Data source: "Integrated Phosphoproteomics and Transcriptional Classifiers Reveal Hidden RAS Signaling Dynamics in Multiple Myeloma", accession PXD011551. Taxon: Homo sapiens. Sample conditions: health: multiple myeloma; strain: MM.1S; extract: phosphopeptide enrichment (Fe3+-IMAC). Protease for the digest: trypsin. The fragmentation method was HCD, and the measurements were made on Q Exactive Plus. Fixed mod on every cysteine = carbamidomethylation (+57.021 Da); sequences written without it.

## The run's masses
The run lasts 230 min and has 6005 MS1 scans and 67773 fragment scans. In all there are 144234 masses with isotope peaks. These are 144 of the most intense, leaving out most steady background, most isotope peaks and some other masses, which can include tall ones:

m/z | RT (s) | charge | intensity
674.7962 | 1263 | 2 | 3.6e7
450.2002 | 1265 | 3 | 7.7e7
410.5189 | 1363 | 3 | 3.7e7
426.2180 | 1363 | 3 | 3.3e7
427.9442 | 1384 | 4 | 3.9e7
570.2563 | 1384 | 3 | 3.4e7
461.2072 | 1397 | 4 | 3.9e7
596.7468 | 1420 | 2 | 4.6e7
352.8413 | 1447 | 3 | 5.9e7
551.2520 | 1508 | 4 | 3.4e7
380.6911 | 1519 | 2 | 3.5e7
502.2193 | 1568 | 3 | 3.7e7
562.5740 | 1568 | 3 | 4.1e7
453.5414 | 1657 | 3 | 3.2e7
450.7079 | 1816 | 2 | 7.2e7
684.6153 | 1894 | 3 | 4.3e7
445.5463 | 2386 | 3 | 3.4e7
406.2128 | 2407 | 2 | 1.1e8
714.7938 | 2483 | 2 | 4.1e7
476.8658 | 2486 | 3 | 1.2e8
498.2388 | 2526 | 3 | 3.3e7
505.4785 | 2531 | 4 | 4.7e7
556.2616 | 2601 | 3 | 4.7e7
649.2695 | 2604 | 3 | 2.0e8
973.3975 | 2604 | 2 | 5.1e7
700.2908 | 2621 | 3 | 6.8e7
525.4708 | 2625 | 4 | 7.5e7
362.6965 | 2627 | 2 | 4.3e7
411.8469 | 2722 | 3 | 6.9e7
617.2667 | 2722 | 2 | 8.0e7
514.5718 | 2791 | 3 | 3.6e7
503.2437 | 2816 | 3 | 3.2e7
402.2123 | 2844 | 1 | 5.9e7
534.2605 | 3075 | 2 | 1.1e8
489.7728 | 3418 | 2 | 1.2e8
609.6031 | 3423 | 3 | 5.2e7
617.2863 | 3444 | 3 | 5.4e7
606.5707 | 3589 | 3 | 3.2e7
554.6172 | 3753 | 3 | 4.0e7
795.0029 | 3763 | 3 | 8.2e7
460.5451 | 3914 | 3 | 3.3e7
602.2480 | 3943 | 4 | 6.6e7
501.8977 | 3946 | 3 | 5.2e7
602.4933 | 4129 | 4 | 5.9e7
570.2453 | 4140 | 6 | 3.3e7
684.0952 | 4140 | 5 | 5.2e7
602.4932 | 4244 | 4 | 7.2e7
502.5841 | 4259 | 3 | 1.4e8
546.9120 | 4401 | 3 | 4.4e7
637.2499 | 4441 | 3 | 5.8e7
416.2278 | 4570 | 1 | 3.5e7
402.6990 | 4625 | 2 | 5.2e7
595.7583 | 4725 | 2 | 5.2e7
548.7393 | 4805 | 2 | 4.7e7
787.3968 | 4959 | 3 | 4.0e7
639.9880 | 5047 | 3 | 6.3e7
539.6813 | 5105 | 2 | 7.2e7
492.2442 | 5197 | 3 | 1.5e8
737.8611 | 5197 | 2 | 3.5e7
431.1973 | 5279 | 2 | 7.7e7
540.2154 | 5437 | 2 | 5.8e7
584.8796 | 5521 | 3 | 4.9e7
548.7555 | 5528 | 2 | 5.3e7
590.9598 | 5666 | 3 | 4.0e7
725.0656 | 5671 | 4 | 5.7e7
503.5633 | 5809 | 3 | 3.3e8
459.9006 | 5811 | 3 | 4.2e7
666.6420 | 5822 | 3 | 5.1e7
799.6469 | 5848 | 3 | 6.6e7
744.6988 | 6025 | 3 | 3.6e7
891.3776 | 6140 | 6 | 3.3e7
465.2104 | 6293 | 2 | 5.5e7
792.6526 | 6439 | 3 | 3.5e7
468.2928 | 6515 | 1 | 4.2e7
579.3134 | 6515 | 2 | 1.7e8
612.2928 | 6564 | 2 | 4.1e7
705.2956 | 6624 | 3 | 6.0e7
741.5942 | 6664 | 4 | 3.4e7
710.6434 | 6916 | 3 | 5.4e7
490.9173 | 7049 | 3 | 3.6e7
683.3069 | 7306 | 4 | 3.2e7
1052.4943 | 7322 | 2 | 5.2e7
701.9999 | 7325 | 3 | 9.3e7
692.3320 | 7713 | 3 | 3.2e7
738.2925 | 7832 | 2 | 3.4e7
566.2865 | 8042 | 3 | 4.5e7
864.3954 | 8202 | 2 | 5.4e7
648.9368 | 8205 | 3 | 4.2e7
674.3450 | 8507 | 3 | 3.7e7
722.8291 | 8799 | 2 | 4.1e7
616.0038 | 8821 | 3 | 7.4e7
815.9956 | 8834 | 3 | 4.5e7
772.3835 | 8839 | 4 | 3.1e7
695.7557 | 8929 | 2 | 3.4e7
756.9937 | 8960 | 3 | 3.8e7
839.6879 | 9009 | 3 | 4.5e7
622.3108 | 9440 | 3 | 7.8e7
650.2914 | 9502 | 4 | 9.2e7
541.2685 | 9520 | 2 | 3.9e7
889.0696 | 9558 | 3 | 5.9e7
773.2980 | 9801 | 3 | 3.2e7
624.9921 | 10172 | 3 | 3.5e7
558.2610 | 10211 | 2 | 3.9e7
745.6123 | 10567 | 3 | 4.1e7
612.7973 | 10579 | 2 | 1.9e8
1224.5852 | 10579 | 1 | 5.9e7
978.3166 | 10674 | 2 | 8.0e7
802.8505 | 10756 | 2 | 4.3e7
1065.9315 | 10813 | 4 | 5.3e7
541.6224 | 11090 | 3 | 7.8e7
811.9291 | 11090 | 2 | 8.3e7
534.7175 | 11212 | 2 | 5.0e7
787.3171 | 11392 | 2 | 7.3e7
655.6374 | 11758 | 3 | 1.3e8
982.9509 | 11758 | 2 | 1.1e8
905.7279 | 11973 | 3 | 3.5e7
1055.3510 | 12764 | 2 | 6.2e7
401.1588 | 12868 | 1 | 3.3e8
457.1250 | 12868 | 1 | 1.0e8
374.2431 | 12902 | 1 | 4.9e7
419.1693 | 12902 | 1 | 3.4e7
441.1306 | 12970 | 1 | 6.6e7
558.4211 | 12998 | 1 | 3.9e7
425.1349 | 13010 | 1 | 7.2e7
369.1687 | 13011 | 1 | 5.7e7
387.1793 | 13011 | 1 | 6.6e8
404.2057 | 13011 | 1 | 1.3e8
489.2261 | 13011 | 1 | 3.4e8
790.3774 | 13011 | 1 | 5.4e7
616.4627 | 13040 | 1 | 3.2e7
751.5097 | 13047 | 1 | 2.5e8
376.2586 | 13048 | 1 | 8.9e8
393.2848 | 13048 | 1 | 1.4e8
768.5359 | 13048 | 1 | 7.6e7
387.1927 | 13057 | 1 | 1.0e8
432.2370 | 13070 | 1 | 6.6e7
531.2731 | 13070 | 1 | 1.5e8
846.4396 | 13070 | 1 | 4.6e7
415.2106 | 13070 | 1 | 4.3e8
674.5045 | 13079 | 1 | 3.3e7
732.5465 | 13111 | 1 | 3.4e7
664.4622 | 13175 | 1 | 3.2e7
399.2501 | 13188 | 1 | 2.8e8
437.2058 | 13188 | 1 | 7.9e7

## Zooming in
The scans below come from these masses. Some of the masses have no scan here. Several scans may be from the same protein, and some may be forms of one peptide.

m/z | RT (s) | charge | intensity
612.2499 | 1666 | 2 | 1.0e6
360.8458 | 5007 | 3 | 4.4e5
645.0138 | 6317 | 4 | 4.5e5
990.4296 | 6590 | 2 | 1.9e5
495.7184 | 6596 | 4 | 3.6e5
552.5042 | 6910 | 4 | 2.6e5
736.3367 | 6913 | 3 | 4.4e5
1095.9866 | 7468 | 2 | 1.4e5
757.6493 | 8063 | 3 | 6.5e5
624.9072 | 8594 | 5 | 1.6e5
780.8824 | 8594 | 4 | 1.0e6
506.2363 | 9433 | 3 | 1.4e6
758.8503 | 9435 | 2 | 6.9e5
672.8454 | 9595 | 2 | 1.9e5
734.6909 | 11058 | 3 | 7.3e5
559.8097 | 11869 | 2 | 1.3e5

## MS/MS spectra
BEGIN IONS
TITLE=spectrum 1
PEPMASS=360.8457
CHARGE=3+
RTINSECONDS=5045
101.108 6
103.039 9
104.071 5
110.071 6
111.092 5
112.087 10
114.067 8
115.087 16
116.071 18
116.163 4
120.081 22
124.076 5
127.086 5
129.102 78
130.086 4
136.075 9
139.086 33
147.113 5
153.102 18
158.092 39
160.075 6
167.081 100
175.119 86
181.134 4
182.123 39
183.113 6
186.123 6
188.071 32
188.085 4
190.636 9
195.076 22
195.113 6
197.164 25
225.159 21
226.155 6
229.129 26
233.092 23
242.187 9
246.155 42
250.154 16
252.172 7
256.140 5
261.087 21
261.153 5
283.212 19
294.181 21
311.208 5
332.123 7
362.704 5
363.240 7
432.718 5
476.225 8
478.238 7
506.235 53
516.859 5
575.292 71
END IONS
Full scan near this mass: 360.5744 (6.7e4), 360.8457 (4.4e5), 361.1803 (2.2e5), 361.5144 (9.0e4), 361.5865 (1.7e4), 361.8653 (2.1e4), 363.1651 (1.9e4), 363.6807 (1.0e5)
Peak assignments: none made
Match: unknown

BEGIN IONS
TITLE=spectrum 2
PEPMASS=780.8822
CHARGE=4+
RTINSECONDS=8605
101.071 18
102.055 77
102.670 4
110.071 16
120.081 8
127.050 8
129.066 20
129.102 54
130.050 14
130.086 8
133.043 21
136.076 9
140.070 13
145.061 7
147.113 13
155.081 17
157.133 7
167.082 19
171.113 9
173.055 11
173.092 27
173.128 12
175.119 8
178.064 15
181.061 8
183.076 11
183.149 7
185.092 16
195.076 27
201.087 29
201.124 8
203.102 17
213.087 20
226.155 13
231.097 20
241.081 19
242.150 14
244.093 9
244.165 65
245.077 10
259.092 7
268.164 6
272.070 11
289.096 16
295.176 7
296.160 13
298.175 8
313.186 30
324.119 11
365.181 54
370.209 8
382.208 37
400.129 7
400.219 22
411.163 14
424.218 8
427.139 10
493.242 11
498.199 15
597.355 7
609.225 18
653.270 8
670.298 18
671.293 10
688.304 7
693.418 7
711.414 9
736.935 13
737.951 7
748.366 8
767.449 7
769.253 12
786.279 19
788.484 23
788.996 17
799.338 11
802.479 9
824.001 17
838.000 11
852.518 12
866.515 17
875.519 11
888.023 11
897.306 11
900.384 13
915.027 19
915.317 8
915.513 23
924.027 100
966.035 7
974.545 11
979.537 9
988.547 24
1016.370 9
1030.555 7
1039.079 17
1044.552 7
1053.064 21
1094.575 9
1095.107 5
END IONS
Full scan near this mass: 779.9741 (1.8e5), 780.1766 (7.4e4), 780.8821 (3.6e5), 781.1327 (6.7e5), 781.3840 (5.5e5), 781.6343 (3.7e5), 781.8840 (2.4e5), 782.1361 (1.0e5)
Peak assignments:
ion	m/z
y1	147.113
y2	244.165
y3	411.163
y4	498.199
y6	786.279
y7	915.317
y8	1016.370
b2	201.087
b6	711.414
b10++	597.355
b14++	802.479
b15++	838.000
b16++	866.515
b17++	924.027
b18++	988.547
b19++	1053.064
y1-H2O	129.102
y1-NH3	130.086
y2-H2O	226.155
y3-H3PO4	313.186
y4-H3PO4	400.219
y5-NH3	609.225
y6-H3PO4	688.304
y6-NH3	769.253
y7-H2O	897.306
b2-H2O	183.076
b3-H2O	296.160
b4-H2O	424.218
b13-H2O++	736.935
b17-H2O++	915.027
b17-NH3++	915.513
b18-H2O++	979.537
b19-NH3++	1044.552
b20-H2O++	1094.575
a1	102.055
a2	173.092
int(AG)	129.066
int(GD-CO)	145.061
int(GD)	173.055
int(LS-CO)	173.128
int(LS)	201.124
int(ET-CO)	203.102
int(ET-H2O)	213.087
int(ET)	231.097
int(EE-H2O)	241.081
int(LQ)	242.150
int(AGD)	244.093
int(DE)	245.077
int(EE)	259.092
int(CQ)	289.096
int(PLS)	298.175
immonium Q	101.071
immonium C(cam)	133.043
Match: EALQLRPTRKPLSLAGDEETECQSS(ph)PK
P(correct): 95%
From: tRNA 2'-phosphotransferase 1 (TRPT1, Q86TN4)

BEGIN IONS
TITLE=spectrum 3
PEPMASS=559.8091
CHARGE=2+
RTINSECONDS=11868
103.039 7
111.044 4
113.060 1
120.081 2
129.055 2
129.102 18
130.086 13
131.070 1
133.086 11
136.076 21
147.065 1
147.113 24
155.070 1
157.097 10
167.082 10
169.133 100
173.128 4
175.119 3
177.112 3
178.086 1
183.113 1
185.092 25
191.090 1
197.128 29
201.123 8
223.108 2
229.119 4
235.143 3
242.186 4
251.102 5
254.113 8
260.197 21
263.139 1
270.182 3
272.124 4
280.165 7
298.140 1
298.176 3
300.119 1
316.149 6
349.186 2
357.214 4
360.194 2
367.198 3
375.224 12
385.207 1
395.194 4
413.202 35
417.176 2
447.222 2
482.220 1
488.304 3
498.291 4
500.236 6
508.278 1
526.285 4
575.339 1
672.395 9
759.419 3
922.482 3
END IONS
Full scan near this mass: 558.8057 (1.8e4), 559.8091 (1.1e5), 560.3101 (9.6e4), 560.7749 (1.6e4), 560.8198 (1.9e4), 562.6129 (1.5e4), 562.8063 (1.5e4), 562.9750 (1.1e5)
Peak assignments:
ion	m/z
y1	147.113
y2	260.197
y3	375.224
y4	488.304
y5	575.339
y6	672.395
y7	759.419
y8	922.482
b2	197.128
b3	360.194
b4	447.222
y1-H2O	129.102
y1-NH3	130.086
y2-H2O	242.186
y3-H2O	357.214
a2	169.133
int(SP-CO)	157.097
int(SP-H2O)	167.082
int(SI-CO)	173.128
int(SI-H2O)	183.113
int(SP)	185.092
int(SI)	201.123
int(YS-CO)	223.108
int(ID)	229.119
int(VY-CO)	235.143
int(YS)	251.102
int(SPS-H2O)	254.113
int(VY)	263.139
int(SPS)	272.124
int(PSI-H2O)	280.165
int(SID-H2O)	298.140
int(PSI)	298.176
int(SID)	316.149
int(SPSI)	385.207
int(PSID)	413.202
int(PSIDL)	526.285
immonium Y	136.076
Match: PVYSPSIDLK
P(correct): 99%
From: Zinc finger and BTB domain-containing protein 21 (ZBTB21, Q9ULJ3)

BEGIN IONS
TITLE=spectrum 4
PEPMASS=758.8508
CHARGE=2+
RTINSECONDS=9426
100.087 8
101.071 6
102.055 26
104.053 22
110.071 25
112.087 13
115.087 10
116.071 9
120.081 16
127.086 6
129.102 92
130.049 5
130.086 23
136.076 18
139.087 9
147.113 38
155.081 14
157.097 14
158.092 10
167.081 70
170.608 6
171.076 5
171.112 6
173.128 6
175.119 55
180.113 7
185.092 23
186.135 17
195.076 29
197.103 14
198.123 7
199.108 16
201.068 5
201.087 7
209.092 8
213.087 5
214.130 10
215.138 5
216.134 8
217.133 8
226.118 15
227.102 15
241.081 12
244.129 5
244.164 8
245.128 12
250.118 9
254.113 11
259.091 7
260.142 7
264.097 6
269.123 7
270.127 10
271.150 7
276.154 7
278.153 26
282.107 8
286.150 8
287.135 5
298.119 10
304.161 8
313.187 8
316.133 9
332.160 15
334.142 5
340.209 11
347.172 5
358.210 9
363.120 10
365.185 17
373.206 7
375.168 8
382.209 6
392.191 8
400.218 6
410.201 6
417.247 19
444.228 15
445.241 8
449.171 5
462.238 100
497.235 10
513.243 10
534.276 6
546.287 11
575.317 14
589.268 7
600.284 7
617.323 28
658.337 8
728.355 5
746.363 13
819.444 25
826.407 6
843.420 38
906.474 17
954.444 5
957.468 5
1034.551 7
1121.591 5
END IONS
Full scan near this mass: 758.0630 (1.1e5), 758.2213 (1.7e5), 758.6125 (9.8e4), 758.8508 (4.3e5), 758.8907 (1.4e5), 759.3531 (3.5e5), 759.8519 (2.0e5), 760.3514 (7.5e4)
Peak assignments:
ion	m/z
y1	147.113
y2	278.153
y3	365.185
y4	462.238
y5	575.317
y7	819.444
y8	906.474
y10	1121.591
y1-H2O	129.102
y1-NH3	130.086
y2-H2O	260.142
y3-H2O	347.172
y4-H2O	444.228
b2-H3PO4	201.068
b3-H3PO4	298.119
b5-H3PO4	513.243
b6-H3PO4	600.284
int(PSK)	313.187
int(PSM)	316.133
int(SPF)	332.160
int(PFL)	358.210
int(PSKS)	400.218
int(SPFL)	445.241
immonium M	104.053
immonium F	120.081
Match: MS(ph)PSKSPFLPSMK
P(correct): 85%
Next best: MSPS(ph)KSPFLPSMK (confidence 10%)
The site of the modification is ambiguous.
From: AT-rich interactive domain-containing protein 1B (ARID1B, Q8NFD5)

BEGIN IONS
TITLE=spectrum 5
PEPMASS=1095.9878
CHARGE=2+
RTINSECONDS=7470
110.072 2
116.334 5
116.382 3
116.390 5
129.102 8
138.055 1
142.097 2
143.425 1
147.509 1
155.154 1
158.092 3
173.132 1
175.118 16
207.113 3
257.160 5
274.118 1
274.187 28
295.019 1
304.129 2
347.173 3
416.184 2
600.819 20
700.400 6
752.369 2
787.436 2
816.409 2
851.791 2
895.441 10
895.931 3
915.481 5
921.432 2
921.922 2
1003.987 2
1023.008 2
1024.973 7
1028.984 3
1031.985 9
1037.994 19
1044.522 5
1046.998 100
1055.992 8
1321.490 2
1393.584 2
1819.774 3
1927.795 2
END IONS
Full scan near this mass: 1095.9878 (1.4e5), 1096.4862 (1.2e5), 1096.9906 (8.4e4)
Peak assignments:
ion	m/z
y1	175.118
y2	274.187
y6	700.400
y7	787.436
y9	915.481
y10	1044.522
y11++	600.819
y14++	752.369
y15++	816.409
y17++	895.441
y1-NH3	158.092
y2-NH3	257.160
b3-H3PO4	304.129
b14-H3PO4	1393.584
b18-H3PO4	1819.774
a2	207.113
p-H3PO4++	1046.998
Match: SFS(ph)ASQSTDREGASPVTEVR
P(correct): 60%
Next best: S(ph)FSASQSTDREGASPVTEVR (confidence 35%)
The site of the modification is ambiguous.
From: Zinc finger and BTB domain-containing protein 21 (ZBTB21, Q9ULJ3)

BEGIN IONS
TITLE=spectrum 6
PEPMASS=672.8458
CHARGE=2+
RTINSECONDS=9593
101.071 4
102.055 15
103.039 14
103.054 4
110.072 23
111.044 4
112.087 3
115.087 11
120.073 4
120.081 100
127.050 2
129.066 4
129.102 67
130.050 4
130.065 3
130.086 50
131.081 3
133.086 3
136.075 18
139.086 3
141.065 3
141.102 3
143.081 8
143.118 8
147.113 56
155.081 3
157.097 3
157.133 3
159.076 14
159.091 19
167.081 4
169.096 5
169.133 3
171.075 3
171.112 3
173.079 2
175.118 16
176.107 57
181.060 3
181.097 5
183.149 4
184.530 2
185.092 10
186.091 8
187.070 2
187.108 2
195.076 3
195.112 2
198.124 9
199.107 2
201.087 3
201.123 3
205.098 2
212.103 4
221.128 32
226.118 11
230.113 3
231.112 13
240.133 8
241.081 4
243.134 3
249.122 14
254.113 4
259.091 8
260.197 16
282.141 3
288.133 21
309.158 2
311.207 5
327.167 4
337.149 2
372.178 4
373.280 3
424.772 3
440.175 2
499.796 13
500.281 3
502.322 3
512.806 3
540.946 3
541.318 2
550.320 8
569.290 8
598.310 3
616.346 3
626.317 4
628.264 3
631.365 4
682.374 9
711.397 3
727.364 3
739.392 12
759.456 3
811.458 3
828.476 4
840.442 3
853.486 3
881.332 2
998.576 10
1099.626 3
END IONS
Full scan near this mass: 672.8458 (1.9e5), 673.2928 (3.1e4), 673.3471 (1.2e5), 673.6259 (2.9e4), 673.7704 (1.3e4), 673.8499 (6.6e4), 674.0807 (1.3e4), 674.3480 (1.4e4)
Peak assignments:
ion	m/z
y1	147.113
y2	260.197
y3	373.280
y4	502.322
y5	631.365
y6	759.456
b2	249.122
y1-H2O	129.102
y1-NH3	130.086
y7-H3PO4	828.476
y9-H3PO4	998.576
y9-H3PO4++	499.796
y10-H3PO4	1099.626
y10-H3PO4++	550.320
b2-H2O	231.112
b3-H2O	288.133
b6-H3PO4	616.346
a2	221.128
int(EEL)	372.178
immonium E	102.055
immonium F	120.081
Match: FTGLS(ph)KEELLK
P(correct): 99%
From: Amino acid transporter heavy chain SLC3A2 (SLC3A2, P08195)

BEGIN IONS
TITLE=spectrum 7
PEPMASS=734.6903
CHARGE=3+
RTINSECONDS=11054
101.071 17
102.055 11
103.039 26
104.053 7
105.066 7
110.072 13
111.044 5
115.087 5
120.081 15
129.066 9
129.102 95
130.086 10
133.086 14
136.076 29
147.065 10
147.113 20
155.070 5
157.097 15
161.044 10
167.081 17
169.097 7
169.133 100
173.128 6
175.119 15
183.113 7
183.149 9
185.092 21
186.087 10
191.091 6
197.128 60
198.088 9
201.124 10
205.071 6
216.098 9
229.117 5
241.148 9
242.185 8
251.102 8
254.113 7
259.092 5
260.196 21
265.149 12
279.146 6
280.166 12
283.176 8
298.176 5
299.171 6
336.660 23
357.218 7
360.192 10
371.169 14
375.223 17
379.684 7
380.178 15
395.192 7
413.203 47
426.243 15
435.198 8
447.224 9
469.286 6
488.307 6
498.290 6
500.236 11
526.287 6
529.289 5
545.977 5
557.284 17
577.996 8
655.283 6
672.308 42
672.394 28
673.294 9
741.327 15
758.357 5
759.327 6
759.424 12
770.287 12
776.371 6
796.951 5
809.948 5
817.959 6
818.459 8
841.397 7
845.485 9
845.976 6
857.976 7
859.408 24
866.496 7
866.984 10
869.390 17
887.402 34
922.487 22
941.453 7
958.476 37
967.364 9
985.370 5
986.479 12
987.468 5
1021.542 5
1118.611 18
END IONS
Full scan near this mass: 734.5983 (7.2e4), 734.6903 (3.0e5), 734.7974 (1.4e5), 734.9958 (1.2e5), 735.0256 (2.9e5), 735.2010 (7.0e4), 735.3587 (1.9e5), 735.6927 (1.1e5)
Relative to scan 3, the neutral mass is about 1083.45 Da heavier. Shared peaks include that scan's y1, y2, y3, y4, y6, y7 and y8.
Peak assignments:
ion	m/z
y1	147.113
y2	260.196
y3	375.223
y4	488.307
y6	672.394
y7	759.424
y8	922.487
y10	1118.611
b6	770.287
b8	985.370
y1-H2O	129.102
y1-NH3	130.086
y2-H2O	242.185
b4-H3PO4	426.243
b5-H3PO4	557.284
b5-H3PO4++	279.146
b6-H3PO4	672.308
b6-H3PO4++	336.660
b7-H3PO4++	380.178
b8-H3PO4	887.402
b8-H2O	967.364
b9-H3PO4	986.479
int(PSI-H2O)	280.166
int(PSI)	298.176
int(PVY)	360.192
int(PSID)	413.203
int(PVYS)	447.224
int(PSIDL)	526.287
immonium Q	101.071
immonium M	104.053
immonium Y	136.076
Match: RSLS(ph)MDSQVPVYSPSIDLK
P(correct): 75%
Next best: RS(ph)LSMDSQVPVYSPSIDLK (confidence 20%)
The site of the modification is ambiguous.
From: Zinc finger and BTB domain-containing protein 21 (ZBTB21, Q9ULJ3)

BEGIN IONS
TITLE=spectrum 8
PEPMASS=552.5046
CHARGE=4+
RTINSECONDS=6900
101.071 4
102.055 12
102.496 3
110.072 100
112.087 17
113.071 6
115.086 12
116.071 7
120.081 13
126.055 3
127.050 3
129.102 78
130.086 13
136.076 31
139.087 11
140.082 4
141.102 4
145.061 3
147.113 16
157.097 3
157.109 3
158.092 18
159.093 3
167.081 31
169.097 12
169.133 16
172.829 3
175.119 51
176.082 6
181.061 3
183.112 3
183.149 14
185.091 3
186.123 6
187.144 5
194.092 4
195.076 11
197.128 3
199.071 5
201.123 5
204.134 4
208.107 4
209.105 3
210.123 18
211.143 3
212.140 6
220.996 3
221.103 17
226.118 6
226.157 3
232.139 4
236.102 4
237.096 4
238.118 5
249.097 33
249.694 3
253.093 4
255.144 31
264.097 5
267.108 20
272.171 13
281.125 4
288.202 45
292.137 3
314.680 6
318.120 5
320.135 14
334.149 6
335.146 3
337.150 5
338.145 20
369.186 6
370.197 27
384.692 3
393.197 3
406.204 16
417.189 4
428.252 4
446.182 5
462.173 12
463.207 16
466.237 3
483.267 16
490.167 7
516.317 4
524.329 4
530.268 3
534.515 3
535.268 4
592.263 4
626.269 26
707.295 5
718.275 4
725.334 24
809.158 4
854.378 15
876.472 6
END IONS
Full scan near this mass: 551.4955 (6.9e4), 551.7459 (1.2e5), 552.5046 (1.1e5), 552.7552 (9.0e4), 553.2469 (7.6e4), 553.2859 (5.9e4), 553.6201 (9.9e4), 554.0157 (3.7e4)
Peak assignments:
ion	m/z
y1	175.119
y2	335.146
y3	463.207
y4	626.269
y5	725.334
y6	854.378
b2	267.108
b3	338.145
y1-H2O	157.109
y1-NH3	158.092
y2-NH3	318.120
y3-NH3	446.182
b2-H2O	249.097
b3-H2O	320.135
b4-H2O	417.189
b5-H2O	530.268
b8-H3PO4++	393.197
a1	102.055
immonium Q	101.071
immonium H	110.072
immonium R-NH3	112.087
immonium Y	136.076
Match: EHAPLAS(ph)PVENKEVYQCR
P(correct): 99%
From: Zinc finger and BTB domain-containing protein 21 (ZBTB21, Q9ULJ3)

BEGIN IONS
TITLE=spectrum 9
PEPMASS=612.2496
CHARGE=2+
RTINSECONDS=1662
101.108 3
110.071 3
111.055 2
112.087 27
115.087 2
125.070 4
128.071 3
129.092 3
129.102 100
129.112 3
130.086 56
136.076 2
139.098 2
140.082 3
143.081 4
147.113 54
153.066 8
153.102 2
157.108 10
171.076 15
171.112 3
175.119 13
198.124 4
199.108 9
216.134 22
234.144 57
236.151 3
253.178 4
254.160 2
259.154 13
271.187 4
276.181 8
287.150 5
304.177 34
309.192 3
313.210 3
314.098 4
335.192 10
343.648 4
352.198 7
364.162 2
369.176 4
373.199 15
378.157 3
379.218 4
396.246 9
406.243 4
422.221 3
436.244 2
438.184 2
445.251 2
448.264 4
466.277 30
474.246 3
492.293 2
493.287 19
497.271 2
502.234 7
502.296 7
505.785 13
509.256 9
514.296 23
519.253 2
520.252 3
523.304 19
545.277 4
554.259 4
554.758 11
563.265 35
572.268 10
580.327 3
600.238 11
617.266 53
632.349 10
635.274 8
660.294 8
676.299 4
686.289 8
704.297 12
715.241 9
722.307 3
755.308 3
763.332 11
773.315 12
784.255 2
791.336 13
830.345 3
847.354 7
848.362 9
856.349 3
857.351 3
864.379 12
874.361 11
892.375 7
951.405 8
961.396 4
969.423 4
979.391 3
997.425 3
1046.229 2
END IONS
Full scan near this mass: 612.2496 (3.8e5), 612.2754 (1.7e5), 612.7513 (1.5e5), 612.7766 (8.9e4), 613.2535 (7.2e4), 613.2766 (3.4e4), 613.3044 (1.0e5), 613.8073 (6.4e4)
Peak assignments:
ion	m/z
y1	147.113
y2	234.144
y3	335.192
y4	422.221
y5	509.256
b2	304.177
b5	715.241
y1-H2O	129.102
y1-NH3	130.086
y2-H2O	216.134
y9-H3PO4	969.423
b2-NH3	287.150
b3-H3PO4	373.199
b4-H3PO4	502.234
b5-H3PO4	617.266
b6-H3PO4	704.297
b6-H2O	784.255
b7-H3PO4	791.336
b8-H3PO4	892.375
a1	129.112
a2	276.181
p-H3PO4++	563.265
immonium K	101.108
immonium R-NH3	112.087
Match: RFS(ph)EDSSTSK
P(correct): 98%
From: Protein NPAT (NPAT, Q14207)

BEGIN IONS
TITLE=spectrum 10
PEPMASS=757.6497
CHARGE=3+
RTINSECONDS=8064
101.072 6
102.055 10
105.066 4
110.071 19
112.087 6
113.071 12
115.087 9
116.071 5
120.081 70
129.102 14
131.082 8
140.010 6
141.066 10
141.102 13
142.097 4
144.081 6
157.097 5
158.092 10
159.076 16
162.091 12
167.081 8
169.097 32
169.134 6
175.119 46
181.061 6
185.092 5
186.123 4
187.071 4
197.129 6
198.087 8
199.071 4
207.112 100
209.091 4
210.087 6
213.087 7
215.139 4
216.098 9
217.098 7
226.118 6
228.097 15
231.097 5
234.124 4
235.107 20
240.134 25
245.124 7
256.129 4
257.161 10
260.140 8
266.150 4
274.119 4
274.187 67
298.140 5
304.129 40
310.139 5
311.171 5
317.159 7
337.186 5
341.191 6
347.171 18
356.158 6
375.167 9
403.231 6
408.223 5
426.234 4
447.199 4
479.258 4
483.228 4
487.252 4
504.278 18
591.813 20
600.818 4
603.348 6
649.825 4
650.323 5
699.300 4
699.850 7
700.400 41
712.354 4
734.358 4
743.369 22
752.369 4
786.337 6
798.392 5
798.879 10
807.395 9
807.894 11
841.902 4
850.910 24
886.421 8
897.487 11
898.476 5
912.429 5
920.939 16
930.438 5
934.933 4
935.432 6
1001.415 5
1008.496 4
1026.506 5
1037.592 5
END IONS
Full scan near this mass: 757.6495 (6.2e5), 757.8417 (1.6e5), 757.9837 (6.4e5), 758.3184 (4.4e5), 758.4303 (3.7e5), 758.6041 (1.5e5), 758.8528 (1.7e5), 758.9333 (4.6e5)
Peak assignments:
ion	m/z
y1	175.119
y2	274.187
y3	403.231
y4	504.278
y5	603.348
y6	700.400
y17++	935.432
b2	235.107
y1-NH3	158.092
y2-NH3	257.161
y4-NH3	487.252
y9-H3PO4	897.487
y11-H3PO4++	591.813
y13-H3PO4++	699.850
y14-H3PO4++	743.369
y15-H3PO4++	807.395
y16-H3PO4++	850.910
b2-H2O	217.098
b3-H3PO4	304.129
b4-H3PO4	375.167
a2	207.112
int(AS-CO)	131.082
int(AS-H2O)	141.066
int(AS)	159.076
int(PV-CO)	169.134
int(EG)	187.071
int(PV)	197.129
int(SQ-H2O)	198.087
int(TE-H2O)	213.087
int(SQ)	216.098
int(TE)	231.097
immonium Q	101.072
immonium E	102.055
immonium R-NH3	112.087
immonium F	120.081
y15-H3PO4++ isotope	807.894
Match: SFS(ph)ASQSTDREGAS(ph)PVTEVR
P(correct): 90%
Next best: S(ph)FSASQSTDREGAS(ph)PVTEVR (confidence 5%)
The site of the modification is ambiguous.
From: Zinc finger and BTB domain-containing protein 21 (ZBTB21, Q9ULJ3)

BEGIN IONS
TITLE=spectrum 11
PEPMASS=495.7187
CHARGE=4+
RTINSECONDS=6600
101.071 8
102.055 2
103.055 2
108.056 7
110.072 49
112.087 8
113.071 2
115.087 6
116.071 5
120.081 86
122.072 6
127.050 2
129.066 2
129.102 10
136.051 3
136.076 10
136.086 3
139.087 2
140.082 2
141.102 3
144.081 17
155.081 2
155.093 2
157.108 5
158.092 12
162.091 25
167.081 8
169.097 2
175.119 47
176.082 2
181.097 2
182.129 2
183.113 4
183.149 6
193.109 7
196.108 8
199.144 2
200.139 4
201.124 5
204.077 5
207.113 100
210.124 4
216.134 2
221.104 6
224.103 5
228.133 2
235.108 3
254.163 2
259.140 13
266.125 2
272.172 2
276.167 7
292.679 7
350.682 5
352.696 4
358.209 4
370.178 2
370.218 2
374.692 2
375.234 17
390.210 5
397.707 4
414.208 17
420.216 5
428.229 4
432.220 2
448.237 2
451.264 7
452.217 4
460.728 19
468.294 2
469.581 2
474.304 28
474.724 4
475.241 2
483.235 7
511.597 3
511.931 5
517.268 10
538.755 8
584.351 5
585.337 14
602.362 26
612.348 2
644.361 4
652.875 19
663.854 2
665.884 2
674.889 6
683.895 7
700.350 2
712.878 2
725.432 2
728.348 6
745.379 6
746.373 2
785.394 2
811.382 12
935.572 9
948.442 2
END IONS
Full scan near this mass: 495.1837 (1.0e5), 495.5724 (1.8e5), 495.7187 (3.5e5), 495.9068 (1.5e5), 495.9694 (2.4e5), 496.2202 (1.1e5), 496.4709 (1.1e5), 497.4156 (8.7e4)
Peak assignments:
ion	m/z
y1	175.119
y2	276.167
y3	375.234
y4	474.304
y5	602.362
y6++	370.218
b2	235.108
y1-H2O	157.108
y1-NH3	158.092
y2-NH3	259.140
y3-NH3	358.209
y5-H2O	584.351
y5-NH3	585.337
y5-H2O++	292.679
y11-H3PO4++	663.854
b7-H3PO4	728.348
a2	207.113
int(VT-H2O)	183.113
int(VV)	199.144
int(QV-CO)	200.139
int(VT)	201.124
int(QV)	228.133
int(HQ)	266.125
immonium Q	101.071
immonium H	110.072
immonium R-NH3	112.087
immonium F	120.081
immonium Y	136.076
Match: SFGS(ph)PNRAYT(ph)HQVVTR
P(correct): 50%
Next best: SFGS(ph)PNRAY(ph)THQVVTR (confidence 40%)
The site of the modification is ambiguous.
From: Cyclin-dependent kinase 7 (CDK7, P50613)

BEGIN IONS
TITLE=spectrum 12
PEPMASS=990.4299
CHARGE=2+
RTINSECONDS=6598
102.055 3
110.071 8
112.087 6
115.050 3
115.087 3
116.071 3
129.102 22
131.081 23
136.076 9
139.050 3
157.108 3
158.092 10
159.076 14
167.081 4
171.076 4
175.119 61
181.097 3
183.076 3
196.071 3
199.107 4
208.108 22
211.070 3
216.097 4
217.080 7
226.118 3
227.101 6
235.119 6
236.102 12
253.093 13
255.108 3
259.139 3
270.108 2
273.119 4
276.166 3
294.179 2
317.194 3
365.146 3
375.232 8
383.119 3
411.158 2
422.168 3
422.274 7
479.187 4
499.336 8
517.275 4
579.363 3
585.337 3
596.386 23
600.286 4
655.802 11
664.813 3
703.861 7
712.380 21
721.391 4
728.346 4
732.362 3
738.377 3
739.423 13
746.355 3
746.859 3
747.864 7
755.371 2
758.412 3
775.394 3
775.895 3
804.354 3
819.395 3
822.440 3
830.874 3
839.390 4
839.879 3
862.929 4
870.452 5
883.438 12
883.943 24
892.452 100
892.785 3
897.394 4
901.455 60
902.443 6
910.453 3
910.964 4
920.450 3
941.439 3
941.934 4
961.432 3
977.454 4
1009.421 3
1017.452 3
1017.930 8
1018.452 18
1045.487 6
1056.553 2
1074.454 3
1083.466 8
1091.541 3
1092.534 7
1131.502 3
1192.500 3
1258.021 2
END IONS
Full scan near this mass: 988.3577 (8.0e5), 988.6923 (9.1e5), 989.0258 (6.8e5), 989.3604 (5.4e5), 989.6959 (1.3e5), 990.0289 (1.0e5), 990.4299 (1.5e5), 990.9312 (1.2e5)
Peak assignments:
ion	m/z
y1	175.119
y2	276.166
y3	375.232
y6	739.423
y7	920.450
y1-H2O	157.108
y1-NH3	158.092
y2-NH3	259.139
y5-NH3	585.337
y9-H3PO4	1056.553
y12-H3PO4++	712.380
b7-H3PO4	728.346
p-H3PO4++	941.439
immonium H	110.071
immonium R-NH3	112.087
immonium Y	136.076
p-H3PO4++ isotope	941.934
Match: S(ph)FGSPNRAYT(ph)HQVVTR
P(correct): 50%
Next best: SFGS(ph)PNRAYT(ph)HQVVTR (confidence 40%)
The site of the modification is ambiguous.
From: Cyclin-dependent kinase 7 (CDK7, P50613)

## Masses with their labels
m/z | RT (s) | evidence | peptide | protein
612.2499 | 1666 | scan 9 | RFS(ph)EDSSTSK | NPAT
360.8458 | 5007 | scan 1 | unlabelled | -
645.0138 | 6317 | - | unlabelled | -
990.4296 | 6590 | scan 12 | S(ph)FGSPNRAYT(ph)HQVVTR (site uncertain) | CDK7
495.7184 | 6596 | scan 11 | SFGS(ph)PNRAYT(ph)HQVVTR (site uncertain) | CDK7
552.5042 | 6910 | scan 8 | EHAPLAS(ph)PVENKEVYQCR | ZBTB21
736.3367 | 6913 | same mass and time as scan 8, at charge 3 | EHAPLAS(ph)PVENKEVYQCR | ZBTB21
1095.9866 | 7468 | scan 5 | SFS(ph)ASQSTDREGASPVTEVR (site uncertain) | ZBTB21
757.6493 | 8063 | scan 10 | SFS(ph)ASQSTDREGAS(ph)PVTEVR (site uncertain) | ZBTB21
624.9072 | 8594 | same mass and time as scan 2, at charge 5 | EALQLRPTRKPLSLAGDEETECQSS(ph)PK | TRPT1
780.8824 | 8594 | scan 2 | EALQLRPTRKPLSLAGDEETECQSS(ph)PK | TRPT1
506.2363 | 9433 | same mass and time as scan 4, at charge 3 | MS(ph)PSKSPFLPSMK (site uncertain) | ARID1B
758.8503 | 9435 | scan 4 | MS(ph)PSKSPFLPSMK (site uncertain) | ARID1B
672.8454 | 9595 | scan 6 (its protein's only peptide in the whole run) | FTGLS(ph)KEELLK | SLC3A2 (rests on one peptide)
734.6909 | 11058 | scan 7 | RSLS(ph)MDSQVPVYSPSIDLK (site uncertain) | ZBTB21
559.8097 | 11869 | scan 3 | PVYSPSIDLK | ZBTB21

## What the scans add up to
- Scans 3, 5, 7, 8 and 10: 4 peptides of Zinc finger and BTB domain-containing protein 21 (ZBTB21, Q9ULJ3). These scans cover residues 342-360, 409-428 and 708-725 of its 1066 residues.